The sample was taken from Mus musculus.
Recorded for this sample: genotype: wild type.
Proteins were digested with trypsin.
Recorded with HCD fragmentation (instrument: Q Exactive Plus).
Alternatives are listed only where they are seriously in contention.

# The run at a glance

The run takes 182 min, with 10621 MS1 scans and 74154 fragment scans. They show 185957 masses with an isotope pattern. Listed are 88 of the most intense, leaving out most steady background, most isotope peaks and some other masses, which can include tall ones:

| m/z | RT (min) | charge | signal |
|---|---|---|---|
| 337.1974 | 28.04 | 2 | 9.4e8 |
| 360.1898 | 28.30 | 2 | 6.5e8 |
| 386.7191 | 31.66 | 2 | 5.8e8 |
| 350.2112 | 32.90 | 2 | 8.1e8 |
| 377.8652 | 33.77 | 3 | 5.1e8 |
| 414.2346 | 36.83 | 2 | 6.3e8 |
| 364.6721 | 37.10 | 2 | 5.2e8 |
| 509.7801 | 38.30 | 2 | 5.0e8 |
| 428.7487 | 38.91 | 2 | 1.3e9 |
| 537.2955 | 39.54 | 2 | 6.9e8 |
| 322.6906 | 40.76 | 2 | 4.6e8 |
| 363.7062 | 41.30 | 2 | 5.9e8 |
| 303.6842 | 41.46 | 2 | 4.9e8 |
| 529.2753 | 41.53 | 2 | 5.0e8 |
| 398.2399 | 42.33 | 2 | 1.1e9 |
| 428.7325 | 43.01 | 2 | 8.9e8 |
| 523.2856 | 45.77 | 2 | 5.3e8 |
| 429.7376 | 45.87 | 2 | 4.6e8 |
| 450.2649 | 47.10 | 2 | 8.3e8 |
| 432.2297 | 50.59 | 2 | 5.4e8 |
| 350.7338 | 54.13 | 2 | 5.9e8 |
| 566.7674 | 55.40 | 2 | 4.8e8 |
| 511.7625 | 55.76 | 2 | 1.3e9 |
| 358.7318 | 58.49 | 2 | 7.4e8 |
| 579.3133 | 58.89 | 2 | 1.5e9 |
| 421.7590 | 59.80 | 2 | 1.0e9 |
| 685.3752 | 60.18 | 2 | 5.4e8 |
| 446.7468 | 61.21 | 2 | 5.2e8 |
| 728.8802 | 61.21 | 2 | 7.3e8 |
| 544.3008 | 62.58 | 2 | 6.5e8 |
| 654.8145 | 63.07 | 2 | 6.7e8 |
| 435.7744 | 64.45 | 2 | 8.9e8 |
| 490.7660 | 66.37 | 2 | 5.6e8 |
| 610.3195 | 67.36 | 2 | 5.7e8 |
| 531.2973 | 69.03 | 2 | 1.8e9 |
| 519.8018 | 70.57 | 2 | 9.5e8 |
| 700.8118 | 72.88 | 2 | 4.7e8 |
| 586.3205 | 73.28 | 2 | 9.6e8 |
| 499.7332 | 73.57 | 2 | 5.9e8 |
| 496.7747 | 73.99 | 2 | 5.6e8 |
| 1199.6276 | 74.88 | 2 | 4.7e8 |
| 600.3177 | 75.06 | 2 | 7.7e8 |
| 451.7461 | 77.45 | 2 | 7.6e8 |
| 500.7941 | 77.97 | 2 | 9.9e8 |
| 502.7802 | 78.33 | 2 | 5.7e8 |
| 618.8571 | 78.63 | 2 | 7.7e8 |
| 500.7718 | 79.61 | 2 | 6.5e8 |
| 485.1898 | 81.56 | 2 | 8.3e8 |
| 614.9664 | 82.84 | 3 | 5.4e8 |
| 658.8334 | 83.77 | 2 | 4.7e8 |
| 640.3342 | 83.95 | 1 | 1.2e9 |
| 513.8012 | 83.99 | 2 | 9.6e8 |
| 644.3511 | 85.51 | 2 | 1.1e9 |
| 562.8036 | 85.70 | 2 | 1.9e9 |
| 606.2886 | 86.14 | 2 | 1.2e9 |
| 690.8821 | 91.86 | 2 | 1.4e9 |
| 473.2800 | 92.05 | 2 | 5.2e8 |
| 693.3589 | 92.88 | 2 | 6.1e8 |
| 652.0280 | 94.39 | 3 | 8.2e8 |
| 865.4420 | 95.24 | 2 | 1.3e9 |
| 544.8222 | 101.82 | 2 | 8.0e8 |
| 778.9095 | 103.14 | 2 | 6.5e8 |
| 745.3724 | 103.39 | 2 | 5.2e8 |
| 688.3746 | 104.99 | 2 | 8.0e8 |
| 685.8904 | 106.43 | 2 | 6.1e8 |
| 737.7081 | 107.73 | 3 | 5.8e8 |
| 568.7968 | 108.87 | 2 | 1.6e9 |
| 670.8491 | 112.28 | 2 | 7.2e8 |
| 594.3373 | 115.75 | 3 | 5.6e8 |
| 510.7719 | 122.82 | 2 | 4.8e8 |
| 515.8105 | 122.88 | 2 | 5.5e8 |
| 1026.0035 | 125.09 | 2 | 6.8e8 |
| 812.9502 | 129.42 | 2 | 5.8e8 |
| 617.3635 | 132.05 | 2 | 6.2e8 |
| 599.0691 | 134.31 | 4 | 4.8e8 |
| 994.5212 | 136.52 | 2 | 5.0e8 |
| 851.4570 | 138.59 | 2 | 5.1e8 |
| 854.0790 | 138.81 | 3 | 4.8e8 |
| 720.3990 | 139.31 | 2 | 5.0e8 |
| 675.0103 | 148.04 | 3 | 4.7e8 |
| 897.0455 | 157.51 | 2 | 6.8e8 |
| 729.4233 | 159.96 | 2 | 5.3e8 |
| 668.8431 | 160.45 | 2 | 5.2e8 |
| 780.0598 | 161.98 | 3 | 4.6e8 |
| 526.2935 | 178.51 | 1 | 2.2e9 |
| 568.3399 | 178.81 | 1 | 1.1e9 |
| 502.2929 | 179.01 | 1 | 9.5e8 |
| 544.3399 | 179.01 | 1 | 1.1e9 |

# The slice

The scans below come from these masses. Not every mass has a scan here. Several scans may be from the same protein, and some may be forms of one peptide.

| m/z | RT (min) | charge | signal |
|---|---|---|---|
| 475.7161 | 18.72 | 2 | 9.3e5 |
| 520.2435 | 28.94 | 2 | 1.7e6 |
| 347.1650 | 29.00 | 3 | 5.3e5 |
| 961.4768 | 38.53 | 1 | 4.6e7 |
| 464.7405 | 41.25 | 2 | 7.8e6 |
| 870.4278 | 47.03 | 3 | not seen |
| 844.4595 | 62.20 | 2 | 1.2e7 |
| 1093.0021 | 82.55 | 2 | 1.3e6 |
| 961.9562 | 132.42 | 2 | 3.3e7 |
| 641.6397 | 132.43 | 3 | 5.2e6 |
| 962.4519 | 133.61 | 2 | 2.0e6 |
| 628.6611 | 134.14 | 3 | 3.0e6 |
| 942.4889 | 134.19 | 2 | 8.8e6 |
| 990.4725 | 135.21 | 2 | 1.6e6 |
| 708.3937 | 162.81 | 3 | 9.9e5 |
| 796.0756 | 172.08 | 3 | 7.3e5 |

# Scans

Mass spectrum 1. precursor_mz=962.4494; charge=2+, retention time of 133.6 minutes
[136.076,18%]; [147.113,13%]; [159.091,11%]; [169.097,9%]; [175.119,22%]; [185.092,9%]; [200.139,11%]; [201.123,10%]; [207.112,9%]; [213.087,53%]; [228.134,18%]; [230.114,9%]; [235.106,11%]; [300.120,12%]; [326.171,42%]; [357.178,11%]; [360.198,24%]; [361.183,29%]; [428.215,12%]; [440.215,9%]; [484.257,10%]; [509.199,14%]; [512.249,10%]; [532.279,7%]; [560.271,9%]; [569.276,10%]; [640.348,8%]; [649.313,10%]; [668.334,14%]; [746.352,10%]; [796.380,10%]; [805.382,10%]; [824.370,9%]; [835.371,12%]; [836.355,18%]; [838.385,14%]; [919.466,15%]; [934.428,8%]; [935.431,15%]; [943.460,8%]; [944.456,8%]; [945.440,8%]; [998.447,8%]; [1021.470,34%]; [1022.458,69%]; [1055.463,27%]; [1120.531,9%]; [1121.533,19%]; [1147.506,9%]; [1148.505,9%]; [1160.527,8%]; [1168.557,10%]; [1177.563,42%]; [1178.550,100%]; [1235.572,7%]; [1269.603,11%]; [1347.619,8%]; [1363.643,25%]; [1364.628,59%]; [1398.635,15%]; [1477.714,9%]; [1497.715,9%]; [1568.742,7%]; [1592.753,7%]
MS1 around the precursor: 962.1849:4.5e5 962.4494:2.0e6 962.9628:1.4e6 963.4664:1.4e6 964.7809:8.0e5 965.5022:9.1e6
Interpreted peaks:
m/z 175.119: y1 +R
m/z 361.183: y3 +GQ[Deamidated]
m/z 836.355: y7
m/z 935.431: y8 +V
m/z 1022.458: y9 +S
m/z 1121.533: y10 +V
m/z 1178.550: y11 +G
m/z 1364.628: y12 +W
m/z 1477.714: y13 +L
m/z 1592.753: y14 +D
m/z 235.106: b2 +FS
m/z 560.271: b5 +PDL
m/z 746.352: b6 +W
m/z 1160.527: y11-H2O
m/z 207.112: a2
m/z 532.279: a5
m/z 300.120: SPD internal
m/z 326.171: PDL internal
m/z 512.249: PDLW internal
m/z 569.276: PDLWG internal
m/z 159.091: Imm-W
Peptide candidates:
1) FSPDLWGVSVC[Carbamidomethyl]TVDGQ[Deamidated]R (confidence 0.90)

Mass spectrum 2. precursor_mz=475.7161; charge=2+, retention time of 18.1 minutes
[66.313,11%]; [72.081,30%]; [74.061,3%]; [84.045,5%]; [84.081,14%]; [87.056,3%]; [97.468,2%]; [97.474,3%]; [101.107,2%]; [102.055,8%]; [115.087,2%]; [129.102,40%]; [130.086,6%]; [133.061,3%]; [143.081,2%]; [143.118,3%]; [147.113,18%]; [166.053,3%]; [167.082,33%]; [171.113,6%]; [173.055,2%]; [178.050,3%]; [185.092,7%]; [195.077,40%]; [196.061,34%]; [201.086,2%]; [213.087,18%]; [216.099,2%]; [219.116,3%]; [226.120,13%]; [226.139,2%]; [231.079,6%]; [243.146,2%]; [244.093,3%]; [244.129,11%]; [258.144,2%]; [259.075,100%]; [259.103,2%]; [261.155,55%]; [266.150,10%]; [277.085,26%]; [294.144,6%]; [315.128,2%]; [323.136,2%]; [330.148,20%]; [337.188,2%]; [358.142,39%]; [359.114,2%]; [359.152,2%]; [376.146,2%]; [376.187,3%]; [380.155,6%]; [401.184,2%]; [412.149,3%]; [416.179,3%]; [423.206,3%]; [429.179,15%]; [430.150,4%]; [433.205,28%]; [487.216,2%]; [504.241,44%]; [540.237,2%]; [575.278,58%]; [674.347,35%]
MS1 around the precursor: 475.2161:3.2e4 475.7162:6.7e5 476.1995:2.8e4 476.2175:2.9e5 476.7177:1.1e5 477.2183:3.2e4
Interpreted peaks:
m/z 147.113: y1 +K
m/z 261.155: y2 +N
m/z 376.187: y3 +D
m/z 433.205: y4 +G
m/z 504.241: y5 +A
m/z 575.278: y6 +A
m/z 674.347: y7 +V
m/z 277.085: b2 +EM[Oxidation]
m/z 129.102: y1-H2O
m/z 130.086: y1-NH3
m/z 243.146: y2-H2O
m/z 244.129: y2-NH3
m/z 416.179: y4-NH3
m/z 487.216: y5-NH3
m/z 213.087: b2-CH4SO
m/z 259.075: b2-H2O
m/z 358.142: b3-H2O
m/z 429.179: b4-H2O
m/z 102.055: a1
m/z 115.087: AA-CO internal
m/z 143.081: AA internal
m/z 143.118: VA-CO internal
m/z 171.113: VA internal
m/z 173.055: GD internal
m/z 244.093: AGD internal
m/z 315.128: AAGD internal
m/z 72.081: Imm-V
m/z 84.045: Imm-E-H2O
m/z 84.081: Imm-K-NH3
m/z 87.056: Imm-N
m/z 101.107: Imm-K
Peptide candidates:
1) EM[Oxidation]VAAGDNK (confidence 0.99)

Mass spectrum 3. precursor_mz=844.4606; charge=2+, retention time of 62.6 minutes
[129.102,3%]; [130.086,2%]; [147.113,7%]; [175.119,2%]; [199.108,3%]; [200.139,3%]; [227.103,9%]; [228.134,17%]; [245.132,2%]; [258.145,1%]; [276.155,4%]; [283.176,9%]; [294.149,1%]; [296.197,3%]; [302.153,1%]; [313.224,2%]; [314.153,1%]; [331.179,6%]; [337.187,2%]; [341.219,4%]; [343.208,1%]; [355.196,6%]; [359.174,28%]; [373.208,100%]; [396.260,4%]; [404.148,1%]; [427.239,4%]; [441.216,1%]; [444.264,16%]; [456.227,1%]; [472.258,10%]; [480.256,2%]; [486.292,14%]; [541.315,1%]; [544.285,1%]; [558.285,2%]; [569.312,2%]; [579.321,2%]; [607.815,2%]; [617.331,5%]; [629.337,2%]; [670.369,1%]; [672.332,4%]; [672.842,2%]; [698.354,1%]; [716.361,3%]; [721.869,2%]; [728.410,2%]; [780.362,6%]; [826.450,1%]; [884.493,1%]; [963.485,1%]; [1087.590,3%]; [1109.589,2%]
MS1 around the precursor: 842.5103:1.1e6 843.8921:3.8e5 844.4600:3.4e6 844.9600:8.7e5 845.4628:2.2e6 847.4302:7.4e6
Interpreted peaks:
m/z 147.113: y1 +K
m/z 1109.589: y11
m/z 480.256: b4
m/z 579.321: b5 +V
m/z 558.285: b11++
m/z 607.815: b12++ +V
m/z 672.332: b13++ +E
m/z 721.869: b14++ +V
m/z 129.102: y1-H2O
m/z 130.086: y1-NH3
Peptide candidates:
1) TALH[Carbamidomethyl]VAAAEGHVEVVK (confidence 0.30)
2) [Carbamidomethyl]-TALHVAAAEGHVEVVK (confidence 0.05)
3) other (confidence 0.65)
Positional isomers that this scan does not fully resolve.

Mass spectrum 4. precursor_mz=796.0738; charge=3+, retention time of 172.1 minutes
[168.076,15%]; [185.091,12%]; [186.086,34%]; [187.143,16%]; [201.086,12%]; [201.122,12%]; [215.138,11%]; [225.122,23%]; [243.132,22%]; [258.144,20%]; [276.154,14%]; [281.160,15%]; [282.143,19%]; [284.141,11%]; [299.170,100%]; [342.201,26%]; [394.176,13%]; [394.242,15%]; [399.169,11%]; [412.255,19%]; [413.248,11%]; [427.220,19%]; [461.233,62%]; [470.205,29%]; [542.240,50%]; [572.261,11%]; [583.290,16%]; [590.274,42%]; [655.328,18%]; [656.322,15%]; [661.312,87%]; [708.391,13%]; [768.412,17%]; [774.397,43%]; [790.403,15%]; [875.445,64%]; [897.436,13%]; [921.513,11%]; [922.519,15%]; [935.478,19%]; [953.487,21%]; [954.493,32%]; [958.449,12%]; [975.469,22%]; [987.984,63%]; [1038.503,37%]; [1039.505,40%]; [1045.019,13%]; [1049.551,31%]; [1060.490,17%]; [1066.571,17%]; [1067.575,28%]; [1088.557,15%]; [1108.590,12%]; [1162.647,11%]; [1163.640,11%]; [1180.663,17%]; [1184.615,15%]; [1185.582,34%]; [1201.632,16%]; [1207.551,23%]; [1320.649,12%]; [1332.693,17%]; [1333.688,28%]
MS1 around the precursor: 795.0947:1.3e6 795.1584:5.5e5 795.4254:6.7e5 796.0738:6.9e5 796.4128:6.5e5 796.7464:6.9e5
Interpreted peaks:
m/z 276.154: y2 +EK
m/z 461.233: y4 +GQ
m/z 590.274: y5 +E
m/z 661.312: y6 +A
m/z 774.397: y7 +I
m/z 875.445: y8 +T
m/z 1038.503: y9 +Y
m/z 1185.582: y10 +F
m/z 987.984: y17++
m/z 186.086: b2 +QG
m/z 299.170: b3 +L
m/z 412.255: b4 +L
m/z 975.469: b9
m/z 1088.557: b10 +L
m/z 1201.632: b11 +L
m/z 258.144: y2-H2O
m/z 572.261: y5-H2O
m/z 168.076: b2-H2O
m/z 281.160: b3-H2O
m/z 282.143: b3-NH3
m/z 394.242: b4-H2O
m/z 958.449: b9-NH3
m/z 1184.615: b11-NH3
m/z 790.403: p-NH3+++
m/z 185.091: PS internal
m/z 187.143: TI-CO internal
m/z 201.086: AE internal
m/z 201.122: SL internal
m/z 215.138: TI internal
m/z 342.201: DLL internal
m/z 1039.505: y9 13C
Peptide candidates:
1) QGLLPSLEDLLFYTIAEGQEK plus a sodium ion in place of a proton (+21.982 Da), site not determined (confidence 0.90)

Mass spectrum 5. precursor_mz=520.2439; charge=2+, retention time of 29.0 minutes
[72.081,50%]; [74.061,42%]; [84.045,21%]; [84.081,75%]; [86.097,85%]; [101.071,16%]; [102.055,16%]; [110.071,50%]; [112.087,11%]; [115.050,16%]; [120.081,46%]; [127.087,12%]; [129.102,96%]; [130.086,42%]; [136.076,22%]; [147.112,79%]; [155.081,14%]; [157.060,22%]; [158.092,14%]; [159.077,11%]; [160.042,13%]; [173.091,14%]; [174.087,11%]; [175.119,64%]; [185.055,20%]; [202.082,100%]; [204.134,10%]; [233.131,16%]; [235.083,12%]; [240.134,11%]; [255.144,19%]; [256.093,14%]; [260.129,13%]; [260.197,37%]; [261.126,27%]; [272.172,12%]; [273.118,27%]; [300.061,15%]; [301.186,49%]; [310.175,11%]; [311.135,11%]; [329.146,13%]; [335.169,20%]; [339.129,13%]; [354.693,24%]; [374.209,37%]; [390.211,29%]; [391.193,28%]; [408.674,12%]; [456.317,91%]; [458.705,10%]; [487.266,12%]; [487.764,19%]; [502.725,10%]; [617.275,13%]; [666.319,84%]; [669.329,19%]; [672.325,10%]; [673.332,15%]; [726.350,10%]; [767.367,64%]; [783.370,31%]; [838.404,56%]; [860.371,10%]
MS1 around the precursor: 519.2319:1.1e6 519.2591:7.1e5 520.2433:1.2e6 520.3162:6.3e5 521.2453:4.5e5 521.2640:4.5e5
Interpreted peaks:
m/z 175.119: y1 +R
m/z 391.193: y3 +SE
m/z 260.129: y4++ +Q
m/z 666.319: y5 +F
m/z 767.367: y6 +T
m/z 838.404: y7 +A
m/z 202.082: b2 +SN
m/z 273.118: b3 +A
m/z 158.092: y1-NH3
m/z 185.055: b2-NH3
m/z 256.093: b3-NH3
m/z 174.087: a2
m/z 74.061: Imm-T
m/z 84.045: Imm-E-H2O
m/z 101.071: Imm-Q
m/z 102.055: Imm-E
m/z 112.087: Imm-R-NH3
m/z 120.081: Imm-F
Peptide candidates:
1) SNATFQSER (confidence 0.99)

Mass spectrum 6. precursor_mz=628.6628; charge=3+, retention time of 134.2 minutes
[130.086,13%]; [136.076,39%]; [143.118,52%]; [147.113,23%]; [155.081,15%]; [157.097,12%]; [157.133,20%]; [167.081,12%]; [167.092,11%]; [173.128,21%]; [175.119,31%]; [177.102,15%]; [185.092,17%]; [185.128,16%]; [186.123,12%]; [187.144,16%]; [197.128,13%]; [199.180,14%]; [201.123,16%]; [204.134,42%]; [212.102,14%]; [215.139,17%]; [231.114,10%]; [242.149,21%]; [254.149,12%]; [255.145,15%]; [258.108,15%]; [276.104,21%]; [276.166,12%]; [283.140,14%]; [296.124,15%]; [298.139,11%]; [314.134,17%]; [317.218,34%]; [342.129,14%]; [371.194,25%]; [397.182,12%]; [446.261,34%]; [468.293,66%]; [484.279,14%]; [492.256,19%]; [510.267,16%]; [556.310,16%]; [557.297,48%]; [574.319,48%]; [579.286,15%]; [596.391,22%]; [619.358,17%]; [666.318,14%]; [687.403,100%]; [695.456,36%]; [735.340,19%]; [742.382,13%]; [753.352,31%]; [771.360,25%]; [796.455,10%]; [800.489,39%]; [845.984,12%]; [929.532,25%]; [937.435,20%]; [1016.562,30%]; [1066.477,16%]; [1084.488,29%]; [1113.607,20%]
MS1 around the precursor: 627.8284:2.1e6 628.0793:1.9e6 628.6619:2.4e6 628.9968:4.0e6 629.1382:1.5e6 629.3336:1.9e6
Interpreted peaks:
m/z 147.113: y1 +K
m/z 204.134: y2 +G
m/z 317.218: y3 +L
m/z 446.261: y4 +E
m/z 574.319: y5 +Q
m/z 687.403: y6 +L
m/z 800.489: y7 +I
m/z 929.532: y8 +E
m/z 1016.562: y9 +S
m/z 1113.607: y10 +P
m/z 155.081: b2 +GP
m/z 212.102: b3 +G
m/z 283.140: b4 +A
m/z 397.182: b6 +GG
m/z 510.267: b7 +L
m/z 771.360: b10 +SSS
m/z 1084.488: b13 +PSE
m/z 130.086: y1-NH3
m/z 186.123: y2-H2O
m/z 556.310: y5-H2O
m/z 557.297: y5-NH3
m/z 492.256: b7-H2O
m/z 579.286: b8-H2O
m/z 666.318: b9-H2O
m/z 753.352: b10-H2O
m/z 937.435: b12-H2O
m/z 1066.477: b13-H2O
m/z 255.145: a4
m/z 157.097: SP-CO internal
m/z 167.081: SP-H2O internal
m/z 173.128: LS-CO internal
m/z 185.092: SP internal
m/z 201.123: LS internal
m/z 242.149: LQ internal
m/z 258.108: QE internal
m/z 296.124: PSE-H2O internal
m/z 314.134: PSE internal
m/z 371.194: LQE internal
m/z 484.279: EILQ internal
Peptide candidates:
1) GPGAGGLSSSPSEILQELGK (confidence 0.99)

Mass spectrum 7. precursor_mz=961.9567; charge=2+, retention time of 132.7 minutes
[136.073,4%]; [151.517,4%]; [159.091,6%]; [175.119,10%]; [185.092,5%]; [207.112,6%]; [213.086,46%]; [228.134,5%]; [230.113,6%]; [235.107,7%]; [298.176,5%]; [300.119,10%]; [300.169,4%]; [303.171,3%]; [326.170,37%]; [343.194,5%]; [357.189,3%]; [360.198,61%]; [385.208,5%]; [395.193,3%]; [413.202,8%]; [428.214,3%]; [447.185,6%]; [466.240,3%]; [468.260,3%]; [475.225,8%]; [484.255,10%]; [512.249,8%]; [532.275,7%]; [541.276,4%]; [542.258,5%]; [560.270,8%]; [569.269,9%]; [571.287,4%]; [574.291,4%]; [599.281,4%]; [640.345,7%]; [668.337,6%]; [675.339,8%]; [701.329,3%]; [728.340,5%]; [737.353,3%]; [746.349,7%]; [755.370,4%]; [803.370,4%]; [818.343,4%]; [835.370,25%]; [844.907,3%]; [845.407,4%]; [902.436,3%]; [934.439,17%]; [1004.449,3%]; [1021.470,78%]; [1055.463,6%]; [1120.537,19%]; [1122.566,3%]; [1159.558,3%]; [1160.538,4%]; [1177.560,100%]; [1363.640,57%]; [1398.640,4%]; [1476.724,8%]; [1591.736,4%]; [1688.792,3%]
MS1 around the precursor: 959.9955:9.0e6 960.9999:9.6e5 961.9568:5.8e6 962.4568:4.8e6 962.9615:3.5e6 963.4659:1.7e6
Relative to scan 1, the neutral mass is about 0.99 Da lighter. Shared peaks include scan 1's b2, b5, b6 and y1. Moved by the same mass: scan 1's y3 to 360.198, y7 to 835.370, y8 to 934.439, y9 to 1021.470, y10 to 1120.537.
Interpreted peaks:
m/z 175.119: y1 +R
m/z 360.198: y3 +GQ
m/z 475.225: y4 +D
m/z 574.291: y5 +V
m/z 675.339: y6 +T
m/z 835.370: y7 +C[Carbamidomethyl]
m/z 934.439: y8 +V
m/z 1021.470: y9 +S
m/z 1120.537: y10 +V
m/z 1177.560: y11 +G
m/z 1363.640: y12 +W
m/z 1476.724: y13 +L
m/z 1591.736: y14 +D
m/z 1688.792: y15 +P
m/z 844.907: y15++
m/z 235.107: b2 +FS
m/z 447.185: b4 +PD
m/z 560.270: b5 +L
m/z 746.349: b6 +W
m/z 803.370: b7 +G
m/z 902.436: b8 +V
m/z 818.343: y7-NH3
m/z 1004.449: y9-NH3
m/z 1159.558: y11-H2O
m/z 1160.538: y11-NH3
m/z 542.258: b5-H2O
m/z 728.340: b6-H2O
m/z 207.112: a2
m/z 532.275: a5
m/z 185.092: SP internal
m/z 213.086: PD internal
m/z 300.119: SPD internal
m/z 300.169: LW internal
m/z 326.170: PDL internal
m/z 343.194: GVSV internal
m/z 357.189: LWG internal
m/z 413.202: SPDL internal
m/z 512.249: PDLW internal
m/z 569.269: PDLWG internal
m/z 668.337: PDLWGV internal
m/z 159.091: Imm-W
m/z 845.407: y15++ 13C
Peptide candidates:
1) FSPDLWGVSVC[Carbamidomethyl]TVDGQR (confidence 0.99)

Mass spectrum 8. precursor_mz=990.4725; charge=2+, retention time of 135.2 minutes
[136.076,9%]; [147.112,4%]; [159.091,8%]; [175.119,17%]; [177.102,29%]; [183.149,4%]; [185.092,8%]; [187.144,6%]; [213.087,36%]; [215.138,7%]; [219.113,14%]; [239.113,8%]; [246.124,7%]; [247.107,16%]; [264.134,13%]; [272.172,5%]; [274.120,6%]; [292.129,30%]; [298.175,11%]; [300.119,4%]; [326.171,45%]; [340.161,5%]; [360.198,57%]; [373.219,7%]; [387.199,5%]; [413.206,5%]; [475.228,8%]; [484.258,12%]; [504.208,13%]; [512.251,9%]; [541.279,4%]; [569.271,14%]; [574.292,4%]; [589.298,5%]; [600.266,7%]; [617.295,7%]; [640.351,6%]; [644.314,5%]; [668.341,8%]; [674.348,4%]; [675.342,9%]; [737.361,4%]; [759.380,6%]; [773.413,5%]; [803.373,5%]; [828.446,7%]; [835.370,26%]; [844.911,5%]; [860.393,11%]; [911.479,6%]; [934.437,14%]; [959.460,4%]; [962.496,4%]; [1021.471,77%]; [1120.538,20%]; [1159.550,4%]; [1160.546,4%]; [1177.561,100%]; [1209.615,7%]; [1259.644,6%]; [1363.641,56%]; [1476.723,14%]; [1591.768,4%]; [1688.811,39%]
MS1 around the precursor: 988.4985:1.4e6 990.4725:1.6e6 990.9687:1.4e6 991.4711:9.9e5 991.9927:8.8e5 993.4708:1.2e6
Relative to scan 7, the neutral mass is about 57.03 Da heavier. The peaks in common include that scan's y8, y9, y10, y11, y12, y13, y15 and y15++. Shifted by that mass: that scan's b4 to 504.208, b5 to 617.295, b6 to 803.373, b7 to 860.393, b8 to 959.460.
Interpreted peaks:
m/z 175.119: y1 +R
m/z 360.198: y3 +GQ
m/z 475.228: y4 +D
m/z 574.292: y5 +V
m/z 675.342: y6 +T
m/z 835.370: y7 +C[Carbamidomethyl]
m/z 934.437: y8 +V
m/z 1021.471: y9 +S
m/z 1120.538: y10 +V
m/z 1177.561: y11 +G
m/z 1363.641: y12 +W
m/z 1476.723: y13 +L
m/z 1688.811: y15 +PD
m/z 844.911: y15++
m/z 292.129: b2 +[Carbamidomethyl]-FS
m/z 504.208: b4 +PD
m/z 617.295: b5 +L
m/z 803.373: b6 +W
m/z 860.393: b7 +G
m/z 959.460: b8 +V
m/z 1159.550: y11-H2O
m/z 274.120: b2-H2O
m/z 177.102: a1
m/z 264.134: a2
m/z 589.298: a5
m/z 185.092: SP internal
m/z 213.087: PD internal
m/z 300.119: SPD internal
m/z 326.171: PDL internal
m/z 413.206: SPDL internal
m/z 512.251: PDLW internal
m/z 569.271: PDLWG internal
m/z 668.341: PDLWGV internal
m/z 159.091: Imm-W
m/z 1160.546: y11-H2O 13C
Peptide candidates:
1) [Carbamidomethyl]-FSPDLWGVSVC[Carbamidomethyl]TVDGQR (confidence 0.65)
2) other (confidence 0.35)

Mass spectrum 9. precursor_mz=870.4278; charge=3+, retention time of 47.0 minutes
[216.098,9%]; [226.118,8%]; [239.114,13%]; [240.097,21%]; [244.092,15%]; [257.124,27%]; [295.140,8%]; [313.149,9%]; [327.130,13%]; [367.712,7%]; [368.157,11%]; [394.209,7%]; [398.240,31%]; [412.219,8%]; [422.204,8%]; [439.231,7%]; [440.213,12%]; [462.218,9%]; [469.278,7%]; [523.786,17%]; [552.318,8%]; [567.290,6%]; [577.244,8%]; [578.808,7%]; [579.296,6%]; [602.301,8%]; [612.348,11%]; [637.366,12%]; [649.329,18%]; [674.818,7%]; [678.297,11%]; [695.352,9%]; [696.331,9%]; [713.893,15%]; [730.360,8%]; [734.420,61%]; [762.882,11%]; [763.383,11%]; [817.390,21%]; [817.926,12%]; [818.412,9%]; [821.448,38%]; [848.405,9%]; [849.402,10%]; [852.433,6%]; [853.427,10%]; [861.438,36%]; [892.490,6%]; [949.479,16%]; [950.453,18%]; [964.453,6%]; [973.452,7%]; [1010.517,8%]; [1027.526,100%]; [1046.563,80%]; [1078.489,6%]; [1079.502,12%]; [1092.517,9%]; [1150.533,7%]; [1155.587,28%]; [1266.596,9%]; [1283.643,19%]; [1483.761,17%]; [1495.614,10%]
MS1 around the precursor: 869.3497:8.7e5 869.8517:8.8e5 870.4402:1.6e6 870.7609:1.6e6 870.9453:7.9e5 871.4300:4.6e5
Interpreted peaks:
m/z 398.240: y4
m/z 469.278: y5 +A
m/z 637.366: y7 +PA
m/z 734.420: y8 +P
m/z 367.712: y8++
m/z 821.448: y9 +S
m/z 892.490: y10 +A
m/z 1046.563: y12 +PG
m/z 523.786: y12++
m/z 216.098: b3 +GGT
m/z 313.149: b4 +P
m/z 578.808: y13-H2O++
m/z 579.296: y13-NH3++
m/z 295.140: b4-H2O
m/z 226.118: PQ internal
m/z 257.124: QQ internal
m/z 394.209: PAAPG internal
Peptide candidates:
1) GGTPPQQ[Deamidated]QQQQQQQPGASPPAAPGPK (confidence 0.15)
2) GGTPPQQQ[Deamidated]QQQQQQPGASPPAAPGPK (confidence 0.15)
3) GGTPPQQQQ[Deamidated]QQQQQPGASPPAAPGPK (confidence 0.10)
4) GGTPPQ[Deamidated]QQQQQQQQPGASPPAAPGPK (confidence 0.10)
5) other (confidence 0.50)
Positional isomers that this scan does not fully resolve.

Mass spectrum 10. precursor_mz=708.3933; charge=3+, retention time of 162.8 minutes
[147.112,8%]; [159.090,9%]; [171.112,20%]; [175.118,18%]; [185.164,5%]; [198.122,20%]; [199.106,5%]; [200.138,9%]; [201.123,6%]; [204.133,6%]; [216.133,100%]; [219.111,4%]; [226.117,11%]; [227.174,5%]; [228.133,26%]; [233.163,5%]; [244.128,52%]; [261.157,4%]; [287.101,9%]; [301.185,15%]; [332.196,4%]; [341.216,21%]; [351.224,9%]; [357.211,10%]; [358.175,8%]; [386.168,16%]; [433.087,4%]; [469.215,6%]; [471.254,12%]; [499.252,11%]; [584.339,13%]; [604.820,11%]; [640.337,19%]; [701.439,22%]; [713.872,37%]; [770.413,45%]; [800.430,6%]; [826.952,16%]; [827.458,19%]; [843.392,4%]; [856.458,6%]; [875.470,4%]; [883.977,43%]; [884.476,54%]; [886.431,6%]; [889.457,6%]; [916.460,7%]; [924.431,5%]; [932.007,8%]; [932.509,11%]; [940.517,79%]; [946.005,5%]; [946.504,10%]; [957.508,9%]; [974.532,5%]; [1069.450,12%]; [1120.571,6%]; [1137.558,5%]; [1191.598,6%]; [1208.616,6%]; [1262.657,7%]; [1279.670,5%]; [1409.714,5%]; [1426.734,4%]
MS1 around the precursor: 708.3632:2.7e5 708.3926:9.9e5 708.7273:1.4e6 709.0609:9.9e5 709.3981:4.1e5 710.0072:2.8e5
Interpreted peaks:
m/z 175.118: y1 +R
m/z 701.439: y6
m/z 351.224: y6++
m/z 974.532: y9 +TGD
m/z 604.820: y11++ +AY
m/z 1279.670: y12 +A
m/z 640.337: y12++
m/z 1426.734: y13 +F
m/z 713.872: y13++
m/z 770.413: y14++ +L
m/z 826.952: y15++ +L
m/z 883.977: y16++ +N
m/z 940.517: y17++ +I
m/z 244.128: b2 +[Carbamidomethyl]-SV
m/z 357.211: b3 +I
m/z 471.254: b4 +N
m/z 584.339: b5 +L
m/z 856.458: y8-NH3
m/z 957.508: y9-NH3
m/z 1120.571: y10-NH3
m/z 1191.598: y11-NH3
m/z 1409.714: y13-NH3
m/z 875.470: y16-NH3++
m/z 932.007: y17-NH3++
m/z 226.117: b2-H2O
m/z 827.458: b7-NH3
m/z 216.133: a2
m/z 200.138: IN-CO internal
m/z 219.111: FA internal
m/z 227.174: LL internal
m/z 228.133: IN internal
m/z 233.163: LF-CO internal
m/z 261.157: LF internal
m/z 332.196: LFA internal
m/z 341.216: INL internal
m/z 884.476: y16++ 13C
m/z 932.509: y17-NH3++ 13C
Peptide candidates:
1) [Carbamidomethyl]-SVINLLFAAYTGDVSALRR (confidence 0.65)
2) other (confidence 0.35)

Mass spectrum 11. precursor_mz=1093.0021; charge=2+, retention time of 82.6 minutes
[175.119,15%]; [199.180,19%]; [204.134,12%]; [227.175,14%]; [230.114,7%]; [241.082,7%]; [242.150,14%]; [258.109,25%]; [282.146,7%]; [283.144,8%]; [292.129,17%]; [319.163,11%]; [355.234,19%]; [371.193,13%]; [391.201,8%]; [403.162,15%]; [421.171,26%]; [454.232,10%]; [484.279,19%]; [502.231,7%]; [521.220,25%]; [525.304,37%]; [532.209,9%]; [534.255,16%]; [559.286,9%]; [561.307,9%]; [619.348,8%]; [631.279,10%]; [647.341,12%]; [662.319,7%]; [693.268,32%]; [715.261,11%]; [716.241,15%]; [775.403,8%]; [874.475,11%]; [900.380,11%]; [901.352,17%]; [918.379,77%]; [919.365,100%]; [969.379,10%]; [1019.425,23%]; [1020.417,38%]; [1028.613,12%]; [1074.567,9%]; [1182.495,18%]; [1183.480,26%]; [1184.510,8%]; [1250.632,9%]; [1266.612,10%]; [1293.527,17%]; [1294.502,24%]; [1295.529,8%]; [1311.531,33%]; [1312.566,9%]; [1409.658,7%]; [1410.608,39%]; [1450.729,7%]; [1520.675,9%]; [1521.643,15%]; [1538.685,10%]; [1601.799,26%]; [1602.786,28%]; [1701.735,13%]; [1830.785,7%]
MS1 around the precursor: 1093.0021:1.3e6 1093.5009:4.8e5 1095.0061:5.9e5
Interpreted peaks:
m/z 204.134: y2 +GK
m/z 319.163: y3 +D
m/z 521.220: y5 +SD
m/z 693.268: y7 +GD
m/z 919.365: y9 +PQ[Deamidated]
m/z 1020.417: y10 +T
m/z 1183.480: y11 +Y
m/z 1311.531: y12 +Q
m/z 1410.608: y13 +V
m/z 1538.685: y14 +Q
m/z 1701.735: y15 +Y
m/z 1830.785: y16 +E
m/z 227.175: b2 +IL
m/z 355.234: b3 +Q
m/z 484.279: b4 +E
m/z 647.341: b5 +Y
m/z 775.403: b6 +Q
m/z 874.475: b7 +V
m/z 1266.612: b10 +QYT
m/z 901.352: y9-H2O
m/z 1293.527: y12-H2O
m/z 1294.502: y12-NH3
m/z 1520.675: y14-H2O
m/z 1521.643: y14-NH3
m/z 199.180: a2
m/z 619.348: a5
m/z 230.114: QE-CO internal
m/z 242.150: LQ internal
m/z 258.109: QE internal
m/z 292.129: YQ internal
m/z 371.193: LQE internal
m/z 391.201: YQV internal
m/z 403.162: QEY-H2O internal
m/z 421.171: QEY internal
m/z 534.255: LQEY internal
Peptide candidates:
1) ILQEYQVQYTPQ[Deamidated]GDSDDGK (confidence 0.70)
2) ILQEYQVQ[Deamidated]YTPQGDSDDGK (confidence 0.20)
Positional isomers that this scan does not fully resolve.

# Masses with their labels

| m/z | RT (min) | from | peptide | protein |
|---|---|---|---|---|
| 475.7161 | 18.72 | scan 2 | EM[Oxidation]VAAGDNK | Gls |
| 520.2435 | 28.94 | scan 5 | SNATFQSER | Gls |
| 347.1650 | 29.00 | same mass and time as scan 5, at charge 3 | SNATFQSER | Gls |
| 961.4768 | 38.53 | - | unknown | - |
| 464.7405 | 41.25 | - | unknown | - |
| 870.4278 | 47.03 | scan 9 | GGTPPQQ[Deamidated]QQQQQQQPGASPPAAPGPK (only a guess) | Gls, if the peptide is right |
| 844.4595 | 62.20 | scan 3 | TALH[Carbamidomethyl]VAAAEGHVEVVK (only a guess) | Gls, if the peptide is right |
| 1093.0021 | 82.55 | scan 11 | ILQEYQVQYTPQ[Deamidated]GDSDDGK (site uncertain) | Gls |
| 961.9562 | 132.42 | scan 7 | FSPDLWGVSVC[Carbamidomethyl]TVDGQR | Gls |
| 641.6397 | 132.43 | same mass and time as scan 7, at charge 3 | FSPDLWGVSVC[Carbamidomethyl]TVDGQR | Gls |
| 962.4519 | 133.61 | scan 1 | FSPDLWGVSVC[Carbamidomethyl]TVDGQ[Deamidated]R | Gls |
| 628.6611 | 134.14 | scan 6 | GPGAGGLSSSPSEILQELGK | Gls |
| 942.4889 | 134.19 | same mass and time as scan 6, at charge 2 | GPGAGGLSSSPSEILQELGK | Gls |
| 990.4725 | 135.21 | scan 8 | [Carbamidomethyl]-FSPDLWGVSVC[Carbamidomethyl]TVDGQR (uncertain) | Gls, if the peptide is right |
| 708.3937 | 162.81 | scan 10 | [Carbamidomethyl]-SVINLLFAAYTGDVSALRR (uncertain) | Gls, if the peptide is right |
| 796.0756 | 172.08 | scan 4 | QGLLPSLEDLLFYTIAEGQEK + a sodium ion in place of a proton (+21.982 Da) (site open) | Gls |

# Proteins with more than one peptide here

- Scans 1, 2, 4, 5, 6, 7 and 11: 6 peptides of Glutaminase kidney isoform, mitochondrial (Gls, D3Z7P3). These scans cover residues 66-85, 127-135, 138-158, 261-277, 379-387 and 643-661 of its 674 residues. Scans 3, 8, 9 and 10 may belong here too.